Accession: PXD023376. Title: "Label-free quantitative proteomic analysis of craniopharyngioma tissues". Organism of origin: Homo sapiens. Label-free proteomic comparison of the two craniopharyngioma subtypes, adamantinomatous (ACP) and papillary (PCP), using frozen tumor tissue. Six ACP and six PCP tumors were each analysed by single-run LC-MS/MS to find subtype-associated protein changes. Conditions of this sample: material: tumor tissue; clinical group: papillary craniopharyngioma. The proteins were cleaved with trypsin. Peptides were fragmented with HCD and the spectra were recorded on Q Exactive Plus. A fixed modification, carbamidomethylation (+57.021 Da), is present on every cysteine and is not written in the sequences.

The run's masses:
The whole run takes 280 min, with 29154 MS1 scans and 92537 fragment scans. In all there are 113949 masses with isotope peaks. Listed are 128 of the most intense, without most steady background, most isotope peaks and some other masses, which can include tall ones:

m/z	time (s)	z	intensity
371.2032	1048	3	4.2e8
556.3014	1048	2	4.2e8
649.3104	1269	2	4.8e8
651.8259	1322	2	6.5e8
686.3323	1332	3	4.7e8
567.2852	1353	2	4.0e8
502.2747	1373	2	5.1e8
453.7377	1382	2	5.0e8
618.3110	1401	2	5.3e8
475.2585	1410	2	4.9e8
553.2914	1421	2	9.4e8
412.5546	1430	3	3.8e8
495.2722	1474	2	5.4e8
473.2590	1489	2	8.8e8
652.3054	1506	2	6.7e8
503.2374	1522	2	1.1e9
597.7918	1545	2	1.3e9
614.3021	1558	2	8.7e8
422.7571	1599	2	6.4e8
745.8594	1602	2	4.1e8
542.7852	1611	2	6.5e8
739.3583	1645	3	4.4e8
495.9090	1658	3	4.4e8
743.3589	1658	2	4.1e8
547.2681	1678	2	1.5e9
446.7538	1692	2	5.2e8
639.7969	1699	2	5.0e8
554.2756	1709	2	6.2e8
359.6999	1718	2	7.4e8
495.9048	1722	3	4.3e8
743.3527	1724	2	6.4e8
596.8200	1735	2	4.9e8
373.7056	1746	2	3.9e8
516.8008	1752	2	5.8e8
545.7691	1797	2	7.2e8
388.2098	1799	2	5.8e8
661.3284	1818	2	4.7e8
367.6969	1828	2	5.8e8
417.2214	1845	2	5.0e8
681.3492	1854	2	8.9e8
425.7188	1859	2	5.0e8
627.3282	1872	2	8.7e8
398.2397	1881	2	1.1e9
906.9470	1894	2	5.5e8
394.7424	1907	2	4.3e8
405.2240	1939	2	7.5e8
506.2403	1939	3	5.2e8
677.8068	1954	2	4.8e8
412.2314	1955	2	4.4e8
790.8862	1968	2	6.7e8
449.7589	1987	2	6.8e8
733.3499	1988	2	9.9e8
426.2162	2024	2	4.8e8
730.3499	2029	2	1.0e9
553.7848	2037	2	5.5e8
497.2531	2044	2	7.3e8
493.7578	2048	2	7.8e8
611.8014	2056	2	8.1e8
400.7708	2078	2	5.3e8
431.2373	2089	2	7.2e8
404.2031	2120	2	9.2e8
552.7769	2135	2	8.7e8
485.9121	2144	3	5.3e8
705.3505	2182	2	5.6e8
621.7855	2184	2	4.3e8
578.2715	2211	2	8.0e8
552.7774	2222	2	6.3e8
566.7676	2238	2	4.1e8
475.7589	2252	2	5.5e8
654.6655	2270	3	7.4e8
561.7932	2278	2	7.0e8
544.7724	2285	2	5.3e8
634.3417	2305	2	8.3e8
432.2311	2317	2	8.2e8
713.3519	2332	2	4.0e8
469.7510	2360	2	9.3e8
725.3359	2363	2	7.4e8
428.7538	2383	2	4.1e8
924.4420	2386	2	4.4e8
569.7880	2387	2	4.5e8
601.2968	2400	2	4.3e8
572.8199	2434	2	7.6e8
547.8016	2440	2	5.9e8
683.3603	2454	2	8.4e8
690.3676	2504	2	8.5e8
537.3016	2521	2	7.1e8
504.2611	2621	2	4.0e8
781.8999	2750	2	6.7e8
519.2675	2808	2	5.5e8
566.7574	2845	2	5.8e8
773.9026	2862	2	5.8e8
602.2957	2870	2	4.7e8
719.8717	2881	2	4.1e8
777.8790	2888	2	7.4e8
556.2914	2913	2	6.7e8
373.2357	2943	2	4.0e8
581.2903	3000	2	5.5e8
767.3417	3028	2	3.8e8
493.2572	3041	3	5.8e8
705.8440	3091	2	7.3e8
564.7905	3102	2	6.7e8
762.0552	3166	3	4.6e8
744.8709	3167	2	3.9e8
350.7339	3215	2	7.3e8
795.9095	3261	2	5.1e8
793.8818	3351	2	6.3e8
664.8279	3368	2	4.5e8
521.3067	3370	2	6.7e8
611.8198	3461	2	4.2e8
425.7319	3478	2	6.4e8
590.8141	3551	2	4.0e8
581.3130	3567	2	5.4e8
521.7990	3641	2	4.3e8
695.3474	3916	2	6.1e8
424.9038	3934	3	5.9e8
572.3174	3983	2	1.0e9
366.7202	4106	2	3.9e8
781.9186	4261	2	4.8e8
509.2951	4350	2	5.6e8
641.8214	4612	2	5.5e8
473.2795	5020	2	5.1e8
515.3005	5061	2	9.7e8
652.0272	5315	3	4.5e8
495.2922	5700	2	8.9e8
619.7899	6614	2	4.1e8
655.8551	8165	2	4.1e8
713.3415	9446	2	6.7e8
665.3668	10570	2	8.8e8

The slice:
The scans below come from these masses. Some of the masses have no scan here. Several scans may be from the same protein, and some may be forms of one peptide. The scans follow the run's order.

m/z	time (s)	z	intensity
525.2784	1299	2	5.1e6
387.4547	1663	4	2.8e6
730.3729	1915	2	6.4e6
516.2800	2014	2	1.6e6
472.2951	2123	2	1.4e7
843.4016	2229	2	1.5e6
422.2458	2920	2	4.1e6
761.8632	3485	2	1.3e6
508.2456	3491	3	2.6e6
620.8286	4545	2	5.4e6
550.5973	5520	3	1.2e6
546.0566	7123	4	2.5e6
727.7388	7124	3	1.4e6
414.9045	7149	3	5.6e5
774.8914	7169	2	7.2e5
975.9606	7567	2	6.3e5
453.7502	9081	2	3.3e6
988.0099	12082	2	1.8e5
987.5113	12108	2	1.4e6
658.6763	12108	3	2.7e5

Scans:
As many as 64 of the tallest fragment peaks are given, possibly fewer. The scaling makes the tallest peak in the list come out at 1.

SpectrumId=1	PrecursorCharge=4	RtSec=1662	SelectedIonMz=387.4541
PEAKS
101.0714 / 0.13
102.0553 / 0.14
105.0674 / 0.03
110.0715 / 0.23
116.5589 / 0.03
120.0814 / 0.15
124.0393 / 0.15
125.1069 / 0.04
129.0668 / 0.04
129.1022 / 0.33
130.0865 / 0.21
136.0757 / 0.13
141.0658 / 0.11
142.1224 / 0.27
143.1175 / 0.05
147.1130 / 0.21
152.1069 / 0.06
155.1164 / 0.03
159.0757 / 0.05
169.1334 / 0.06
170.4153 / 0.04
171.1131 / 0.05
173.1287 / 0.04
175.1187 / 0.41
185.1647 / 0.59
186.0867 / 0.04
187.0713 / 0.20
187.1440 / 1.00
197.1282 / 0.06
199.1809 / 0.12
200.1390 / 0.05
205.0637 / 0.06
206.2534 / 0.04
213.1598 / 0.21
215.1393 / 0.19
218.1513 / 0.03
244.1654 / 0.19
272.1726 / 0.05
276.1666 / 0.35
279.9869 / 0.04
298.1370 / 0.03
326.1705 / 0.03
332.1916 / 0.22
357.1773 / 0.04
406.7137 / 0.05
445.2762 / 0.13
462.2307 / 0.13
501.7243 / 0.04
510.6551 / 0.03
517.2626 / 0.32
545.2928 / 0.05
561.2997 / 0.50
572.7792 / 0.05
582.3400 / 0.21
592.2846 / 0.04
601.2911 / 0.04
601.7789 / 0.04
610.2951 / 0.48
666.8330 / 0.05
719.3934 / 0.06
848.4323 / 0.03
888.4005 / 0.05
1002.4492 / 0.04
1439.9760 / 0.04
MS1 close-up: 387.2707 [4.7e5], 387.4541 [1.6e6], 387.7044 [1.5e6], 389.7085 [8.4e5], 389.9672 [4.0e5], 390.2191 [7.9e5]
Peptide matches: {"LTIGEGQQ[Deamidated]HHLGGAK": "fair", "LTIGEGQ[Deamidated]QHHLGGAK": "speculative"}
Same sequence; the site is what is uncertain.
Protein: Fibrinogen gamma chain (FGG, P02679)
Annotated peaks for the first candidate:
* 187.1440 = a2
* 610.2951 = y12++
* 129.1022 = y1-H2O
* 517.2626 = y10++
* 110.0715 = Imm-H
* 332.1916 = y4
* 147.1130 = y1
* 130.0865 = y1-NH3
* 582.3400 = y6
* 187.0713 = GE internal
* 215.1393 = b2
* 102.0553 = Imm-E
* 445.2762 = y5
* 101.0714 = Imm-Q
* 719.3934 = y7
* 197.1282 = b2-H2O
* 666.8330 = y13++
* 572.7792 = y11-H2O++
* 171.1131 = IG internal
* 200.1390 = y2-H2O
* 143.1175 = IG-CO internal
* 159.0757 = GE-CO internal
* 601.2911 = y12-H2O++
* 601.7789 = y12-NH3++
* 186.0867 = GQ internal
* 357.1773 = IGEG internal
* 129.0668 = GA internal
* 326.1705 = y9+++
* 848.4323 = y8
* 218.1513 = y2

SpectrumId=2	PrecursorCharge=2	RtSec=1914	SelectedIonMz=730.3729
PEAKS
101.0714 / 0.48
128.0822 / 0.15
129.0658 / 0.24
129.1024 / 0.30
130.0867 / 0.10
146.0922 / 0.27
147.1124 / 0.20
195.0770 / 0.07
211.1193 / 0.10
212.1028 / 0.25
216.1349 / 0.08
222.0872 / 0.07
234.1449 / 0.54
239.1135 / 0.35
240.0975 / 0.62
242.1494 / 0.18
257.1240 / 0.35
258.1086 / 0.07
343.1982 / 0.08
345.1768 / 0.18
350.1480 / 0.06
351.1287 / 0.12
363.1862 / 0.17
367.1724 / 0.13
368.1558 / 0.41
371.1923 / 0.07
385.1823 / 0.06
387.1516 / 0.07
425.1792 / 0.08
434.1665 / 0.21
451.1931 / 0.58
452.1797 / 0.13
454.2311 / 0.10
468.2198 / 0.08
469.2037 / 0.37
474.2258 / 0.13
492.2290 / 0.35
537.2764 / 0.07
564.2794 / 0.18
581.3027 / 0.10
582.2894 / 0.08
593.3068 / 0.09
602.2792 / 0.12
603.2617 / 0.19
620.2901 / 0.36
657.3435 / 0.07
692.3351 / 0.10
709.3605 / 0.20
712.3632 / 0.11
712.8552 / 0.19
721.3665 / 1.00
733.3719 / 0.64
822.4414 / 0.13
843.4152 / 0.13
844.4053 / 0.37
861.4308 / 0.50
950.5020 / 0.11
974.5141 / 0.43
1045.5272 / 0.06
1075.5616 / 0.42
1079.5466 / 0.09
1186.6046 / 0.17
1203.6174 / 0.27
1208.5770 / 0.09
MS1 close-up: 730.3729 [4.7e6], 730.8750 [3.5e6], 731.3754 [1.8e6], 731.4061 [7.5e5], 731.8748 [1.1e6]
Peptide matches: {"QQQTLQLQEESK": "firm"}
Protein: Envoplakin (EVPL, Q92817)
Annotated peaks:
* 721.3665 = precursor-H2O++
* 733.3719 = y6
* 240.0975 = b2-NH3
* 234.1449 = y2
* 861.4308 = y7
* 101.0714 = a1
* 974.5141 = y8
* 1075.5616 = y9
* 368.1558 = b3-NH3
* 844.4053 = y7-NH3
* 469.2037 = b4-NH3
* 620.2901 = y5
* 492.2290 = y4
* 257.1240 = b2
* 239.1135 = b2-H2O
* 129.1024 = y1-H2O
* 1203.6174 = y10
* 147.1124 = y1
* 709.3605 = b6-H2O
* 603.2617 = y5-NH3
* 242.1494 = LQ internal
* 345.1768 = y3-H2O
* 363.1862 = y3
* 367.1724 = b3-H2O
* 843.4152 = y7-H2O
* 822.4414 = b7-H2O
* 602.2792 = y5-H2O
* 950.5020 = b8-H2O
* 130.0867 = y1-NH3
* 581.3027 = b5-H2O
* 1079.5466 = b9-H2O
* 593.3068 = y10-H2O++
* 343.1982 = QTL internal
* 468.2198 = b4-H2O
* 582.2894 = b5-NH3
* 216.1349 = y2-H2O
* 258.1086 = QE internal
* 371.1923 = LQE internal
* 657.3435 = y11-H2O++
* 387.1516 = QEE internal
* 385.1823 = b3

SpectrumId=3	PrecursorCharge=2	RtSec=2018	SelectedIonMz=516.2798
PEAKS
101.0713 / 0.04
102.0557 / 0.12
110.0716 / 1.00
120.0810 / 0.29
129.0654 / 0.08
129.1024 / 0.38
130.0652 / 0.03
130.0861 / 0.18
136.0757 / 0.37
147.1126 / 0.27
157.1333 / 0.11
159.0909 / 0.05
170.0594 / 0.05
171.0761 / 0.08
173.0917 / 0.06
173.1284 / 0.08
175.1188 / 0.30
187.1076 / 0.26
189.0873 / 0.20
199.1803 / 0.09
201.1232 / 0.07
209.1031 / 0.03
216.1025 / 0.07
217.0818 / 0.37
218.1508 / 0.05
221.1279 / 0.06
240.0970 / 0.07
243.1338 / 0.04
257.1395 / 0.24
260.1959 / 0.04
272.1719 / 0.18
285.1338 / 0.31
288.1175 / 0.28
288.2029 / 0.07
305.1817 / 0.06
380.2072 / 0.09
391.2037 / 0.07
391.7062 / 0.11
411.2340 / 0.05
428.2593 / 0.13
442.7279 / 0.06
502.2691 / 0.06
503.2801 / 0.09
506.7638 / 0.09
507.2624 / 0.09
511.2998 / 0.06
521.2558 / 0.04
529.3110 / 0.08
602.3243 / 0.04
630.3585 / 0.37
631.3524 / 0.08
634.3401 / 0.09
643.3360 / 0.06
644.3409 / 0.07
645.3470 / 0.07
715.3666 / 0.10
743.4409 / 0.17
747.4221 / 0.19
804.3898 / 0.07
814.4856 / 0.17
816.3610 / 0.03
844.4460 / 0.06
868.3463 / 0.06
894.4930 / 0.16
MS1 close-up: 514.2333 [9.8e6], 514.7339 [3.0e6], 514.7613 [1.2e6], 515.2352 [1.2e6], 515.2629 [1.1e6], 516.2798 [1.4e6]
Peptide matches: {"HFLIESSAK": "firm"}
Protein: Tensin-4 (TNS4, Q8IZW8)
Annotated peaks:
* 110.0716 = Imm-H
* 129.1024 = y1-H2O
* 285.1338 = b2
* 120.0810 = Imm-F
* 147.1126 = y1
* 257.1395 = a2
* 747.4221 = y7
* 130.0861 = y1-NH3
* 894.4930 = y8
* 102.0557 = Imm-E
* 634.3401 = y6
* 380.2072 = b3-H2O
* 201.1232 = y2-NH3
* 511.2998 = b4
* 305.1817 = y3
* 218.1508 = y2
* 521.2558 = y5

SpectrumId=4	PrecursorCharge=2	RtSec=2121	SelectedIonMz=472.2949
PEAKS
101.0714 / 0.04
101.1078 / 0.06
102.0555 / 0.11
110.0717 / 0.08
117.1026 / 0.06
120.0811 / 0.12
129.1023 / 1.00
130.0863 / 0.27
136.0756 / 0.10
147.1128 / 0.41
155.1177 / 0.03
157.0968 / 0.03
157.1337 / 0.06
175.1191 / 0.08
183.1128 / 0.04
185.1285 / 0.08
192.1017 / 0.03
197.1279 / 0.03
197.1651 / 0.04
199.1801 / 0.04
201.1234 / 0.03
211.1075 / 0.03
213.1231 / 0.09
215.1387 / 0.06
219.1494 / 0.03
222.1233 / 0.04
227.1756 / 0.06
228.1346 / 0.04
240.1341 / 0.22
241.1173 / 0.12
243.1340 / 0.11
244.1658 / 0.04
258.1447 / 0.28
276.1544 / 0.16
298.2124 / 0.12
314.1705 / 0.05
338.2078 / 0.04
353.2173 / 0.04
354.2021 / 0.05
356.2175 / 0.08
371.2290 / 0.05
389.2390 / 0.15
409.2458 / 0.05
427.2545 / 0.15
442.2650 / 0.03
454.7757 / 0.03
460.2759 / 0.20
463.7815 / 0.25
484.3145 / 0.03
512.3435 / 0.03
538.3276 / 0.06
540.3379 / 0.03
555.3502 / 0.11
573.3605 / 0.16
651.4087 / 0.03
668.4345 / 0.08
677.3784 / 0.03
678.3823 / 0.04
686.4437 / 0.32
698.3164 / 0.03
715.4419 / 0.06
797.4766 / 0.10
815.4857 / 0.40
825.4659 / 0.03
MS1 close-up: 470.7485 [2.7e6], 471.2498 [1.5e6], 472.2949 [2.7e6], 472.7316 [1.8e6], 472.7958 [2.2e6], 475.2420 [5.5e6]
Peptide matches: {"KELLALEK": "firm"}
Protein: Envoplakin (EVPL, Q92817)
Annotated peaks:
* 129.1023 = y1-H2O
* 147.1128 = y1
* 815.4857 = y7
* 686.4437 = y6
* 258.1447 = b2
* 130.0863 = y1-NH3
* 463.7815 = precursor-NH3++
* 240.1341 = b2-H2O
* 460.2759 = y4
* 276.1544 = y2
* 573.3605 = y5
* 427.2545 = ELLA internal
* 389.2390 = y3
* 298.2124 = LLA internal
* 241.1173 = b2-NH3
* 243.1340 = EL internal
* 102.0555 = Imm-E
* 555.3502 = b5
* 797.4766 = b7
* 185.1285 = LA internal
* 356.2175 = ELL internal
* 668.4345 = b6
* 157.1337 = LA-CO internal
* 538.3276 = b5-NH3
* 101.1078 = a1
* 215.1387 = EL-CO internal
* 227.1756 = LL internal
* 371.2290 = b3
* 314.1705 = ALE internal
* 354.2021 = b3-NH3
* 353.2173 = b3-H2O
* 338.2078 = ELL-H2O internal
* 199.1801 = LL-CO internal
* 442.2650 = y4-H2O
* 484.3145 = b4
* 651.4087 = b6-NH3

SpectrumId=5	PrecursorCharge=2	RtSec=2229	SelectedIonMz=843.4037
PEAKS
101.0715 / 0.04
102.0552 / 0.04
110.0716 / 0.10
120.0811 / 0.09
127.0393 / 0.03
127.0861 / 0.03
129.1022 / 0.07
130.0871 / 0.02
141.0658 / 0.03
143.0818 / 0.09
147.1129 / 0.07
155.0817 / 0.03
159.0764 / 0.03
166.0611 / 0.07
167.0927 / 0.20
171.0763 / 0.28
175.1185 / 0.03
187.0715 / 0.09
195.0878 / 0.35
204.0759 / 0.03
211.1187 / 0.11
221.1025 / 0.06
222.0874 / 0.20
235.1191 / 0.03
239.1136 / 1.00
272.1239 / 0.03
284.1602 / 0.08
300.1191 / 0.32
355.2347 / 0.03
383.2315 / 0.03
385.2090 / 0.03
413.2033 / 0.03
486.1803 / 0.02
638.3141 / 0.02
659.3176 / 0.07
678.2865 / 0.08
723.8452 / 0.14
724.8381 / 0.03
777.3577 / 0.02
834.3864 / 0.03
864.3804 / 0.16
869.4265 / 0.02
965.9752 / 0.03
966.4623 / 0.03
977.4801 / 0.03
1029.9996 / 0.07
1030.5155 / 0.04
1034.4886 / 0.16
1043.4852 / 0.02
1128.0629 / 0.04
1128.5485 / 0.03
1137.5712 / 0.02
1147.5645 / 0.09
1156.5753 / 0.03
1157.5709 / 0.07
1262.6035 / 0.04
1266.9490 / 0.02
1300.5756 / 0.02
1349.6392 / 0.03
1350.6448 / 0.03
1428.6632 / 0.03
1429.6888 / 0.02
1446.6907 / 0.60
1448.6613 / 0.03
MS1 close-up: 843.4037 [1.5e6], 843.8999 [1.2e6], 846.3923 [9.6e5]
Peptide matches: {"THPSDLGLSVNCQEK as its M+1 isotope": "firm"}
Protein: SLIT and NTRK-like protein 4 (SLITRK4, Q8IW52)
Annotated peaks:
* 239.1136 = b2
* 1446.6907 = y13
* 300.1191 = PSD internal
* 864.3804 = y7
* 1034.4886 = y9
* 723.8452 = y13++
* 211.1187 = a2
* 110.0716 = Imm-H
* 1147.5645 = y10
* 678.2865 = y5
* 129.1022 = y1-H2O
* 147.1129 = y1
* 221.1025 = b2-H2O
* 102.0552 = Imm-E
* 1262.6035 = y11
* 101.0715 = Imm-Q
* 834.3864 = precursor-NH3++
* 1350.6448 = y12 isotope
* 1349.6392 = y12
* 413.2033 = PSDL internal
* 1428.6632 = y13-H2O
* 235.1191 = HP internal
* 977.4801 = y8
* 130.0871 = y1-NH3
* 1429.6888 = y13-NH3
* 777.3577 = y6

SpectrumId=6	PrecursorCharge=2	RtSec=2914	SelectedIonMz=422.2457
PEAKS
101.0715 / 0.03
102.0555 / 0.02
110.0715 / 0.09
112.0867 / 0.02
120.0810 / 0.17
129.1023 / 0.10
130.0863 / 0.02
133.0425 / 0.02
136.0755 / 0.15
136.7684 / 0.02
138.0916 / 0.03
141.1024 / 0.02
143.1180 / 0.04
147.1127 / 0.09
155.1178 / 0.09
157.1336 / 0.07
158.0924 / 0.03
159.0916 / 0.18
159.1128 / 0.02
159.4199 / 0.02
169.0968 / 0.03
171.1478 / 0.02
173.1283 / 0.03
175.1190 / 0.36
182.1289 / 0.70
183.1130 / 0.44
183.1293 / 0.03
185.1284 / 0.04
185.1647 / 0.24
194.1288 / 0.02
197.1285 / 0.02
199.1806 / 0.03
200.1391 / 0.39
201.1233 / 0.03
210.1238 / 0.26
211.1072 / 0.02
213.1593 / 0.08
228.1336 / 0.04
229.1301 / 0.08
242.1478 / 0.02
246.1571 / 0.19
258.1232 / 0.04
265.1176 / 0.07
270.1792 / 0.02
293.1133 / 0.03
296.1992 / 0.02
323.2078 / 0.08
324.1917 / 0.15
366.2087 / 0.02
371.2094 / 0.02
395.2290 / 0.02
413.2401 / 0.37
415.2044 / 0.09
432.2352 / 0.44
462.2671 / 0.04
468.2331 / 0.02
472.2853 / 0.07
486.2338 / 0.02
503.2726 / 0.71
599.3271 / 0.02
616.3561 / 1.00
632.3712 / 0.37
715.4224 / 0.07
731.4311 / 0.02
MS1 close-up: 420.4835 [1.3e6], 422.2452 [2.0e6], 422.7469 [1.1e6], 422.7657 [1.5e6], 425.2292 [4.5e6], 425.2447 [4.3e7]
Peptide matches: {"QVLAWAR": "firm"}
Protein: Envoplakin (EVPL, Q92817)
Annotated peaks:
* 616.3561 = y5
* 503.2726 = y4
* 432.2352 = y3
* 200.1391 = a2
* 413.2401 = precursor-H2O++
* 175.1190 = y1
* 210.1238 = b2-H2O
* 185.1647 = VL-CO internal
* 246.1571 = y2
* 159.0916 = Imm-W
* 324.1917 = b3-NH3
* 415.2044 = y3-NH3
* 323.2078 = b3-H2O
* 213.1593 = VL internal
* 229.1301 = y2-NH3
* 715.4224 = y6
* 157.1336 = LA-CO internal
* 185.1284 = LA internal
* 228.1336 = b2
* 258.1232 = AW internal
* 101.0715 = a1
* 158.0924 = y1-NH3
* 599.3271 = y5-NH3
* 371.2094 = LAW internal
* 211.1072 = b2-NH3
* 395.2290 = b4-NH3
* 112.0867 = Imm-R-NH3

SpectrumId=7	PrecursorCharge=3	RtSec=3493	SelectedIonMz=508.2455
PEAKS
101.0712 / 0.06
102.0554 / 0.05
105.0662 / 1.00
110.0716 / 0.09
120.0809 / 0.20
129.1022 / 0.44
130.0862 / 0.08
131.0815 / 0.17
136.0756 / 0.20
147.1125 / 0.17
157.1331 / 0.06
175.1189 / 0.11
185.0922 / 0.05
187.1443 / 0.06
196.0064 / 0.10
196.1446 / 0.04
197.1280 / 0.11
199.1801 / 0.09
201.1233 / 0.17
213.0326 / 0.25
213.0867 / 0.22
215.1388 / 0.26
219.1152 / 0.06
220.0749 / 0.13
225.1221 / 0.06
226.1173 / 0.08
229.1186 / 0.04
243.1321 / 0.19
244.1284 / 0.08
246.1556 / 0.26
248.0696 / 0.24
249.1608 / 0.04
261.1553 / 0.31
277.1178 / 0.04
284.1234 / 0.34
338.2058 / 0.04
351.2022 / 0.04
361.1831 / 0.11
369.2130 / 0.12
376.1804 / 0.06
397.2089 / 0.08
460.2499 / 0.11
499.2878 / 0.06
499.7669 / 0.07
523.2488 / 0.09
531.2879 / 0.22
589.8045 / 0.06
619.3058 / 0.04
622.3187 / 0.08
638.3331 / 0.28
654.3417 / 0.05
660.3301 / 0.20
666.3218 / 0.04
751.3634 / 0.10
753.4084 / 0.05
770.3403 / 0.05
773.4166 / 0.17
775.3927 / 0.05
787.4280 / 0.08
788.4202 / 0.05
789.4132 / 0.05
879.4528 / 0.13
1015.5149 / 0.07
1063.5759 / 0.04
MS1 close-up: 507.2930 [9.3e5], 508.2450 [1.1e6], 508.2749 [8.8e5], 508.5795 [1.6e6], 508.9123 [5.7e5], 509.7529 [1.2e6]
Peptide matches: {"SCPDAIKEVFDNK": "firm"}
Protein: CD9 antigen (CD9, P21926)
Annotated peaks:
* 129.1022 = y1-H2O
* 284.1234 = PDA internal
* 261.1553 = y2
* 638.3331 = y11++
* 248.0696 = b2
* 120.0809 = Imm-F
* 147.1125 = y1
* 131.0815 = y2++
* 879.4528 = y7
* 220.0749 = a2
* 751.3634 = y6
* 523.2488 = y4
* 622.3187 = y5
* 397.2089 = PDAI internal
* 244.1284 = y2-NH3
* 130.0862 = y1-NH3
* 376.1804 = y3
* 589.8045 = y10++
* 102.0554 = Imm-E
* 654.3417 = PDAIKE internal
* 1063.5759 = y9

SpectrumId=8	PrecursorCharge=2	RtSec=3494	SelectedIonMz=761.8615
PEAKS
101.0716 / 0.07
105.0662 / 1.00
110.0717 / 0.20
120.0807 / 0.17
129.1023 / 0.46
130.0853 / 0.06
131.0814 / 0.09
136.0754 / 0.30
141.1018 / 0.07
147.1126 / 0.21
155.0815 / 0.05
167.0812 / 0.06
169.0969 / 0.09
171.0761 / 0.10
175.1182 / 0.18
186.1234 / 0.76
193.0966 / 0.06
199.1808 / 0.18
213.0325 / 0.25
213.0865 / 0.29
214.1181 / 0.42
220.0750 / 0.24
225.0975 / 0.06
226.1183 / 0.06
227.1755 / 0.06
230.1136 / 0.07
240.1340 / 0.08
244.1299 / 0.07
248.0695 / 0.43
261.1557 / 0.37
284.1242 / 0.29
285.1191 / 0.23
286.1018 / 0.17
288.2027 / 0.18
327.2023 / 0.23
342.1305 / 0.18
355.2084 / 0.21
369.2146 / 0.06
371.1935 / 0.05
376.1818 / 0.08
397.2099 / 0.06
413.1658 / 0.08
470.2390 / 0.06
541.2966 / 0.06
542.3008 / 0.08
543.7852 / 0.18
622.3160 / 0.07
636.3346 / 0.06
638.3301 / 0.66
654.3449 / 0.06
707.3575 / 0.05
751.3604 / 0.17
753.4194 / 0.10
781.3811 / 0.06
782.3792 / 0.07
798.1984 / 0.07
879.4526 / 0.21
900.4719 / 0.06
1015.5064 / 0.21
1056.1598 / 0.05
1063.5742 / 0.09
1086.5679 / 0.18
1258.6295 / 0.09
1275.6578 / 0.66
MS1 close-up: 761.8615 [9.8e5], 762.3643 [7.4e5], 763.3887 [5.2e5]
Same neutral mass as scan 7, at another charge and at about the same time. Shared peaks include that scan's y1, y2, y3, y5, y6, y7, y9 and y11++.
Peptide matches: {"SCPDAIKEVFDNK": "firm"}
Protein: CD9 antigen (CD9, P21926)
Annotated peaks:
* 638.3301 = y11++
* 1275.6578 = y11
* 129.1023 = y1-H2O
* 248.0695 = b2
* 261.1557 = y2
* 284.1242 = PDA internal
* 220.0750 = a2
* 147.1126 = y1
* 879.4526 = y7
* 120.0807 = Imm-F
* 751.3604 = y6
* 1258.6295 = y11-NH3
* 1063.5742 = y9
* 376.1818 = y3
* 622.3160 = y5
* 244.1299 = y2-NH3
* 130.0853 = y1-NH3
* 397.2099 = PDAI internal
* 654.3449 = PDAIKE internal

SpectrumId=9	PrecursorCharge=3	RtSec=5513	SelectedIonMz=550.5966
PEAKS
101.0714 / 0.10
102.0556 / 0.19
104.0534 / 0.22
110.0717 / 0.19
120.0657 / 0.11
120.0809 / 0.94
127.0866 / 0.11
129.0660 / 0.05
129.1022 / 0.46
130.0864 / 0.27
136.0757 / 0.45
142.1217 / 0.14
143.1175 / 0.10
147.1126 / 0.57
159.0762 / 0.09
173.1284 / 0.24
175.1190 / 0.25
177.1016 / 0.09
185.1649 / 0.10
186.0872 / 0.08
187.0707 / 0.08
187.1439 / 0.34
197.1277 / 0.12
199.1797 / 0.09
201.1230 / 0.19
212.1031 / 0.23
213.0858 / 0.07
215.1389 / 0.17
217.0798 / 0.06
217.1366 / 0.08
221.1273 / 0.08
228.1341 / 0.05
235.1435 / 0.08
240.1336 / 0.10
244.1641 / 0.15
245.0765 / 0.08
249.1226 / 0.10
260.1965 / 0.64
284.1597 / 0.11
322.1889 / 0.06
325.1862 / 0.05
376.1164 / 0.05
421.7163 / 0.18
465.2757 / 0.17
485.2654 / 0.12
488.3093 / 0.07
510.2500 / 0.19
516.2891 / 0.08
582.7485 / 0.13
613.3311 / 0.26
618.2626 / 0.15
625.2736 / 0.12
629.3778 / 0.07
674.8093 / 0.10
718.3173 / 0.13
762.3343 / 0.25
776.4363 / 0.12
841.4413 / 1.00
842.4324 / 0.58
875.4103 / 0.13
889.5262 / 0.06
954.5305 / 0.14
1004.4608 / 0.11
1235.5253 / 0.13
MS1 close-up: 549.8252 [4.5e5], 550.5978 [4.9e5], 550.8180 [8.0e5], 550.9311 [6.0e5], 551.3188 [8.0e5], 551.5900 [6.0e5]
Peptide matches: {"ITSLACEIHDGMFR": "firm"}
Protein: Membrane-bound glycerophospholipid O-acyltransferase 2 (MBOAT2, Q6ZWT7)
Annotated peaks:
* 120.0809 = Imm-F
* 187.1439 = a2
* 175.1190 = y1
* 762.3343 = y6
* 104.0534 = Imm-M
* 102.0556 = Imm-E
* 110.0717 = Imm-H
* 510.2500 = y4
* 215.1389 = b2
* 618.2626 = y10++
* 875.4103 = y7
* 582.7485 = y9++
* 1235.5253 = y10
* 718.3173 = y12++
* 197.1277 = b2-H2O
* 625.2736 = y5
* 1004.4608 = y8
* 284.1597 = b3-H2O
* 674.8093 = y11++
* 322.1889 = y2

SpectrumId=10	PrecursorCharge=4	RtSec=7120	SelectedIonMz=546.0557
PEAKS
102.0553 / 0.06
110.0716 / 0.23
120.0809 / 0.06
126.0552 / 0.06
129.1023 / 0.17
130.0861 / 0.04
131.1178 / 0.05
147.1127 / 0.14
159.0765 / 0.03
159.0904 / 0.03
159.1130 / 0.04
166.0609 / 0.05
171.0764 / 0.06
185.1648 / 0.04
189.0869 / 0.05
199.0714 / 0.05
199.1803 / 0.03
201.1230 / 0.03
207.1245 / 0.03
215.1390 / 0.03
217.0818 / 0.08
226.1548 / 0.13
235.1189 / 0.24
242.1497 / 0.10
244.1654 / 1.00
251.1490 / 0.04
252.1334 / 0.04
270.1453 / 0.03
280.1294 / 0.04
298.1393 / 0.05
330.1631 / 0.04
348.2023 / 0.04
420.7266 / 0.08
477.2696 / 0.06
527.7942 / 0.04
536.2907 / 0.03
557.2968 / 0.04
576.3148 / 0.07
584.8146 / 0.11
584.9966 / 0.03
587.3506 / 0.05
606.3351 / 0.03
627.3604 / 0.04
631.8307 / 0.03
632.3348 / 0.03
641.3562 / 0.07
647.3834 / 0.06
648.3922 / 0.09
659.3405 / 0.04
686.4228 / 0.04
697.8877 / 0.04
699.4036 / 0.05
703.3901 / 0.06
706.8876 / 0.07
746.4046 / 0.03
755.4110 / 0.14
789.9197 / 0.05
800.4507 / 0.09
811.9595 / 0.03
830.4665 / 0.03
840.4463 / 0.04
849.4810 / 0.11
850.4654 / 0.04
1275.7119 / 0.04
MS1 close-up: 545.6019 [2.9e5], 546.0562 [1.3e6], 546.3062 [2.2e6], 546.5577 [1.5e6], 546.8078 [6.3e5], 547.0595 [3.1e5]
Peptide matches: {"ESVLPHLQVQHLTGGLIDPK": "good"}
Protein: Envoplakin (EVPL, Q92817)
Annotated peaks:
* 244.1654 = y2
* 235.1189 = PH internal
* 110.0716 = Imm-H
* 129.1023 = y1-H2O
* 147.1127 = y1
* 226.1548 = y2-H2O
* 242.1497 = LQ internal
* 800.4507 = y8
* 217.0818 = b2
* 703.3901 = y13++
* 102.0553 = a1
* 199.0714 = b2-H2O
* 189.0869 = a2
* 789.9197 = b15-H2O++
* 298.1393 = b3-H2O
* 699.4036 = y7
* 251.1490 = HL internal
* 348.2023 = LPH internal
* 130.0861 = y1-NH3
* 584.9966 = y16+++
* 159.0765 = TG internal
* 207.1245 = PH-CO internal
* 215.1390 = LT internal

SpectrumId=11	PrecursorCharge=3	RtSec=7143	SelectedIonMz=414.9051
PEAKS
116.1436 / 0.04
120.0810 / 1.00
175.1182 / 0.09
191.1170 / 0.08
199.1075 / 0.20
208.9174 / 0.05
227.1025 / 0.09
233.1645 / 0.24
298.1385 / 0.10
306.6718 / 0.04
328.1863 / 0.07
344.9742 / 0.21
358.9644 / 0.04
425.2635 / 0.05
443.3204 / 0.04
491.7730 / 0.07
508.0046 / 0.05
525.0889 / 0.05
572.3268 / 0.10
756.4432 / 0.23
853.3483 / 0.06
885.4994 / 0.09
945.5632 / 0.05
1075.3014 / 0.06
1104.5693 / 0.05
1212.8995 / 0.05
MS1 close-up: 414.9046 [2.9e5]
Peptide matches: {"FLPEALFLHR": "firm"}
Protein: Dol-P-Man:Man(5)GlcNAc(2)-PP-Dol alpha-1,3-mannosyltransferase (ALG3, Q92685)
Annotated peaks:
* 120.0810 = Imm-F
* 233.1645 = a2
* 756.4432 = y6
* 199.1075 = PE-CO internal
* 572.3268 = y4
* 298.1385 = PEA internal
* 227.1025 = PE internal
* 175.1182 = y1
* 885.4994 = y7
* 491.7730 = y8++
* 328.1863 = y8+++
* 425.2635 = y3

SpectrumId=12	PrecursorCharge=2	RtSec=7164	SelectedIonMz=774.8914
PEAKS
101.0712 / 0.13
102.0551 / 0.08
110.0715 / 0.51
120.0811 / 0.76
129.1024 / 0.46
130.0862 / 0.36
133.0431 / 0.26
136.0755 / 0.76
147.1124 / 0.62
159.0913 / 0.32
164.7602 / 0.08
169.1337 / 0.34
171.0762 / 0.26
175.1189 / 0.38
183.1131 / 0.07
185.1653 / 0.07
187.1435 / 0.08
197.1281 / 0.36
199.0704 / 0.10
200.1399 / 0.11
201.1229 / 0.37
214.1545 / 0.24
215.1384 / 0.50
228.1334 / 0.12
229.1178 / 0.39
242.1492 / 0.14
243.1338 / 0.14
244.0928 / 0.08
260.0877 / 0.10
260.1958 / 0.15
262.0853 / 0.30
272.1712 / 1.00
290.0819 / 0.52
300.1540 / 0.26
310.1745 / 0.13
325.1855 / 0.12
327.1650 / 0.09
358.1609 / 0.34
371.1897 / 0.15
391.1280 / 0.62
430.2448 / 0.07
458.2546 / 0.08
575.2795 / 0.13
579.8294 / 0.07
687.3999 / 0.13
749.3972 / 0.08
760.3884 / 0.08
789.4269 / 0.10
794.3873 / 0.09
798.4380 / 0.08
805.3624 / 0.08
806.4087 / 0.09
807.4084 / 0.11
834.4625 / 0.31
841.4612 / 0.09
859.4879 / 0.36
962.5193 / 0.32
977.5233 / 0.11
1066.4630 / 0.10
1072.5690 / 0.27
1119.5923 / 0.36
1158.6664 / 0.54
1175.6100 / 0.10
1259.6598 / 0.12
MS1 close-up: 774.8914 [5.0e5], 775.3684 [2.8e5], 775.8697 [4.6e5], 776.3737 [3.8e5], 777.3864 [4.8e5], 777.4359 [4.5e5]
Peptide matches: {"CETPVQFANIELK": "firm"}
Protein: SLIT and NTRK-like protein 4 (SLITRK4, Q8IW52)
Annotated peaks:
* 120.0811 = Imm-F
* 147.1124 = y1
* 391.1280 = b3
* 1158.6664 = y10
* 290.0819 = b2
* 129.1024 = y1-H2O
* 130.0862 = y1-NH3
* 962.5193 = y8
* 834.4625 = y7
* 262.0853 = a2
* 133.0431 = a1
* 260.1958 = y2
* 101.0712 = Imm-Q
* 687.3999 = y6
* 325.1855 = PVQ internal
* 102.0551 = Imm-E
* 579.8294 = y10++

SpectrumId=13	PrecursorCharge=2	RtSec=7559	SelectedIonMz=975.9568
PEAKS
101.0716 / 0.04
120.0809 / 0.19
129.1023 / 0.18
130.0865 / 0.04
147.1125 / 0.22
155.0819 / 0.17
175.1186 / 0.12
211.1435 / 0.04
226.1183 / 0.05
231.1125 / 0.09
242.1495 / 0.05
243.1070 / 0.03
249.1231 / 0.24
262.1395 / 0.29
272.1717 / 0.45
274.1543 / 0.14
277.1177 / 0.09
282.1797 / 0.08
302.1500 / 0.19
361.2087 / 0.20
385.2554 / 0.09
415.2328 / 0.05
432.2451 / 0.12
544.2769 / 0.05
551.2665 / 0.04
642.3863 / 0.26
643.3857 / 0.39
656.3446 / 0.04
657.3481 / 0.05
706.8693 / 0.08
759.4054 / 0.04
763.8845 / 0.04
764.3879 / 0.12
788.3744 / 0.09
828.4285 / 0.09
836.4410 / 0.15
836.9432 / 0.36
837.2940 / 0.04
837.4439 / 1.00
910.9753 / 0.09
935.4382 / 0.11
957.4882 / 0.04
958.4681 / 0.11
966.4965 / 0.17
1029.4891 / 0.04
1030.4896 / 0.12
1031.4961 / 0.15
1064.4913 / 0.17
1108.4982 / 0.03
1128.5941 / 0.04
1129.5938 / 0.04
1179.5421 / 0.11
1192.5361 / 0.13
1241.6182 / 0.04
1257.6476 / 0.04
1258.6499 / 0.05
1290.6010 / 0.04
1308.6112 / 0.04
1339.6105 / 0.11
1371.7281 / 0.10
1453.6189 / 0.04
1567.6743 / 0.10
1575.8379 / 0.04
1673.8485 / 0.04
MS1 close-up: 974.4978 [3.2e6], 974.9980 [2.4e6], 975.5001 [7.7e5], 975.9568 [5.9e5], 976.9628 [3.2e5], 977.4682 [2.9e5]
Peptide matches: {"AALQNNFQEFCQDLPR": "firm"}
Protein: Envoplakin (EVPL, Q92817)
Annotated peaks:
* 272.1717 = y2
* 120.0809 = Imm-F
* 1064.4913 = y8
* 1192.5361 = y9
* 175.1186 = y1
* 935.4382 = y7
* 1339.6105 = y10
* 788.3744 = y6
* 385.2554 = y3
* 101.0716 = Imm-Q

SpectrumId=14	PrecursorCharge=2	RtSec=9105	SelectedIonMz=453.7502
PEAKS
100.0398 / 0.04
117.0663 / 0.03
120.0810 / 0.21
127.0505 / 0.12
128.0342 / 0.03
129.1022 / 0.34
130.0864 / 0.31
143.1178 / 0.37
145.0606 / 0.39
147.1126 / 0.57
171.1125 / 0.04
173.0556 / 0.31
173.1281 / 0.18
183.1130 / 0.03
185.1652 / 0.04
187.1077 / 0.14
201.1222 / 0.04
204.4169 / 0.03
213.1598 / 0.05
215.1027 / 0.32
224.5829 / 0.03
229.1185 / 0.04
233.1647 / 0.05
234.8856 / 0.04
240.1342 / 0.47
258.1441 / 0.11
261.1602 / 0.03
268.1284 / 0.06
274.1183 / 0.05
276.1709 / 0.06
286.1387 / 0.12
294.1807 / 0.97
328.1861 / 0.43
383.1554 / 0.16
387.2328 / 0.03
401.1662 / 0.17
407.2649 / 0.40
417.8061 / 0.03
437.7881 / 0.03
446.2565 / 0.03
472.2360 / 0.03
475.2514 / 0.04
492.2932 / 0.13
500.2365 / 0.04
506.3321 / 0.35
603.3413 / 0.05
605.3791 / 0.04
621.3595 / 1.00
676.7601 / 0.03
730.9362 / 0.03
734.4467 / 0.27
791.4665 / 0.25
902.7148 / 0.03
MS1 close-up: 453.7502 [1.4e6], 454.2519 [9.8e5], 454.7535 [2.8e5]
Peptide matches: {"N[Deamidated]GLDVLFK": "firm"}
Protein: Mitochondrial 2-oxoglutarate/malate carrier protein (SLC25A11, Q02978)
Annotated peaks:
* 621.3595 = y5
* 294.1807 = y2
* 147.1126 = y1
* 328.1861 = LDV internal
* 407.2649 = y3
* 145.0606 = a2
* 143.1178 = GL-CO internal
* 506.3321 = y4
* 129.1022 = y1-H2O
* 215.1027 = DV internal
* 130.0864 = y1-NH3
* 173.0556 = b2
* 734.4467 = y6
* 791.4665 = y7
* 120.0810 = Imm-F
* 401.1662 = b4
* 383.1554 = b4-H2O
* 187.1077 = DV-CO internal
* 286.1387 = b3
* 258.1441 = a3
* 276.1709 = y2-H2O
* 268.1284 = b3-H2O
* 233.1647 = LF-CO internal
* 213.1598 = VL internal
* 500.2365 = b5
* 229.1185 = LD internal
* 201.1222 = LD-CO internal
* 171.1125 = GL internal
* 185.1652 = VL-CO internal
* 475.2514 = DVLF internal
* 387.2328 = y7-H2O++
* 261.1602 = LF internal
* 472.2360 = a5

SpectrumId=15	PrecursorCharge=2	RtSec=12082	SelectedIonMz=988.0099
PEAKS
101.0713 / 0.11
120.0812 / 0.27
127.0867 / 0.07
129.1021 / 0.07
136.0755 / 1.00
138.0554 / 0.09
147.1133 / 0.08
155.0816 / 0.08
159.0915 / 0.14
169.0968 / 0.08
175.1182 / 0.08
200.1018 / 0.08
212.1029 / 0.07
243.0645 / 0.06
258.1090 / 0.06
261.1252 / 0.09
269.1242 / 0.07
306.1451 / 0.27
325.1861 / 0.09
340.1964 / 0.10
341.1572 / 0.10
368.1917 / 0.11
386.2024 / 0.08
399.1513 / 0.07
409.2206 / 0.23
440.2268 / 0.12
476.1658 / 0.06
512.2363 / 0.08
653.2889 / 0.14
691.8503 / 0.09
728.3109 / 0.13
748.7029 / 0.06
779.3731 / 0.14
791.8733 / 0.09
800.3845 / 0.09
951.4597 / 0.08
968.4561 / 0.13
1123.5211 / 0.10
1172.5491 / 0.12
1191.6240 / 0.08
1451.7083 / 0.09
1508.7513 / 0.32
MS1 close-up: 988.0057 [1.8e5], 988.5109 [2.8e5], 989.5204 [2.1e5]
Peptide matches: {"GPNVVGPYGLLQ[Deamidated]PFADAMK": "fair"}
Protein: NADH-ubiquinone oxidoreductase chain 1 (MT-ND1, P03886), if the peptide is right
Annotated peaks:
* 136.0755 = Imm-Y
* 1508.7513 = y14
* 120.0812 = Imm-F
* 779.3731 = y7
* 368.1917 = b4
* 340.1964 = a4
* 1451.7083 = y13
* 261.1252 = y2-NH3
* 147.1133 = y1
* 155.0816 = b2
* 1191.6240 = y11
* 269.1242 = b3
* 212.1029 = PN internal
* 129.1021 = y1-H2O
* 127.0867 = a2
* 258.1090 = ADA internal

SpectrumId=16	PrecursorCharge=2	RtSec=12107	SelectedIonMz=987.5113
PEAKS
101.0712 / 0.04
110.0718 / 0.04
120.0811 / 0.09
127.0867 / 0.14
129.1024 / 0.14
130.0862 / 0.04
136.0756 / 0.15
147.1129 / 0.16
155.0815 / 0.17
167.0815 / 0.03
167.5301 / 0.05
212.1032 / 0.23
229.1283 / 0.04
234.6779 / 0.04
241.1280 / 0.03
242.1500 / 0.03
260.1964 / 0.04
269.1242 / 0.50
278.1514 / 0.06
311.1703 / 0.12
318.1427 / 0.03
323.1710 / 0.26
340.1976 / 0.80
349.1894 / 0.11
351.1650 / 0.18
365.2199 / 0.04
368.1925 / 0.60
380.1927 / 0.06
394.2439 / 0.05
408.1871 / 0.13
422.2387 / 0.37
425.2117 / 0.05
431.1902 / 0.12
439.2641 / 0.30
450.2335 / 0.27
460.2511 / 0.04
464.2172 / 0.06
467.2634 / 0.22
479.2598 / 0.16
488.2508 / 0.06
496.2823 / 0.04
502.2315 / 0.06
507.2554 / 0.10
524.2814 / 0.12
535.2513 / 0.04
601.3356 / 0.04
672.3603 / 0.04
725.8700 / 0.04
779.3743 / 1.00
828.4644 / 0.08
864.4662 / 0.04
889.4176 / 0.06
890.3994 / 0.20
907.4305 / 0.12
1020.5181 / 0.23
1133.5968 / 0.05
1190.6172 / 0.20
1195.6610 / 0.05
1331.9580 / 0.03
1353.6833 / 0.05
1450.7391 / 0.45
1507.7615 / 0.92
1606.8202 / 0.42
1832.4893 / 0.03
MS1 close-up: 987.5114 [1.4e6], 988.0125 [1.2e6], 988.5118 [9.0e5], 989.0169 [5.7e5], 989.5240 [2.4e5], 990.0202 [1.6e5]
Peptide matches: {"GPNVVGPYGLLQPFADAMK": "firm"}
Protein: NADH-ubiquinone oxidoreductase chain 1 (MT-ND1, P03886)
Annotated peaks:
* 779.3743 = y7
* 1507.7615 = y14
* 340.1976 = a4
* 368.1925 = b4
* 269.1242 = b3
* 1450.7391 = y13
* 1606.8202 = y15
* 439.2641 = a5
* 450.2335 = b5-NH3
* 1020.5181 = y9
* 212.1032 = PN internal
* 467.2634 = b5
* 1190.6172 = y11
* 890.3994 = y8-NH3
* 351.1650 = b4-NH3
* 155.0815 = b2
* 147.1129 = y1
* 136.0756 = Imm-Y
* 127.0867 = a2
* 129.1024 = y1-H2O
* 907.4305 = y8
* 311.1703 = PNV internal
* 524.2814 = b6
* 431.1902 = PFAD internal
* 349.1894 = y3
* 507.2554 = b6-NH3
* 120.0811 = Imm-F
* 278.1514 = y2
* 502.2315 = PFADA internal
* 889.4176 = y8-H2O
* 464.2172 = y4
* 1353.6833 = y12
* 1133.5968 = y10
* 130.0862 = y1-NH3
* 101.0712 = Imm-Q
* 535.2513 = y5
* 725.8700 = y13++
* 318.1427 = GPY internal
* 242.1500 = LQ internal
* 241.1280 = a3

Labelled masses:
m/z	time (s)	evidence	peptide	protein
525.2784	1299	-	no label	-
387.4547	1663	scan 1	LTIGEGQQ[Deamidated]HHLGGAK (site uncertain)	FGG
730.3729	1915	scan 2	QQQTLQLQEESK	EVPL
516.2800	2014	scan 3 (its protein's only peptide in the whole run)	HFLIESSAK	TNS4 (rests on one peptide)
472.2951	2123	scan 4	KELLALEK	EVPL
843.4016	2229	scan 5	THPSDLGLSVNCQEK as its M+1 isotope	SLITRK4
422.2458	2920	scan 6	QVLAWAR	EVPL
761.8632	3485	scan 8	SCPDAIKEVFDNK	CD9
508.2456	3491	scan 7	SCPDAIKEVFDNK	CD9
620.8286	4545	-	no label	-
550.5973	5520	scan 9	ITSLACEIHDGMFR	MBOAT2
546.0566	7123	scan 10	ESVLPHLQVQHLTGGLIDPK	EVPL
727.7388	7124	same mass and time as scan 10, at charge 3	ESVLPHLQVQHLTGGLIDPK	EVPL
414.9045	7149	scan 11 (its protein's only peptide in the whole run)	FLPEALFLHR	ALG3 (rests on one peptide)
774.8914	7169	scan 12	CETPVQFANIELK	SLITRK4
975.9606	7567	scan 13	AALQNNFQEFCQDLPR	EVPL
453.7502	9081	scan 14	N[Deamidated]GLDVLFK	SLC25A11
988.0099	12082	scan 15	GPNVVGPYGLLQ[Deamidated]PFADAMK (uncertain)	MT-ND1, if the peptide is right
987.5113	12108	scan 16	GPNVVGPYGLLQPFADAMK	MT-ND1
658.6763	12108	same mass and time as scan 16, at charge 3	GPNVVGPYGLLQPFADAMK	MT-ND1

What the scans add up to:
- Scans 2, 4, 6, 10 and 13: 5 peptides of Envoplakin (EVPL, Q92817). These scans cover residues 544-550, 704-719, 1058-1065, 1607-1618 and 1929-1948 of its 2033 residues.
- Scans 5 and 12: 2 peptides of SLIT and NTRK-like protein 4 (SLITRK4, Q8IW52). These scans cover residues 350-364 and 560-572 of its 837 residues.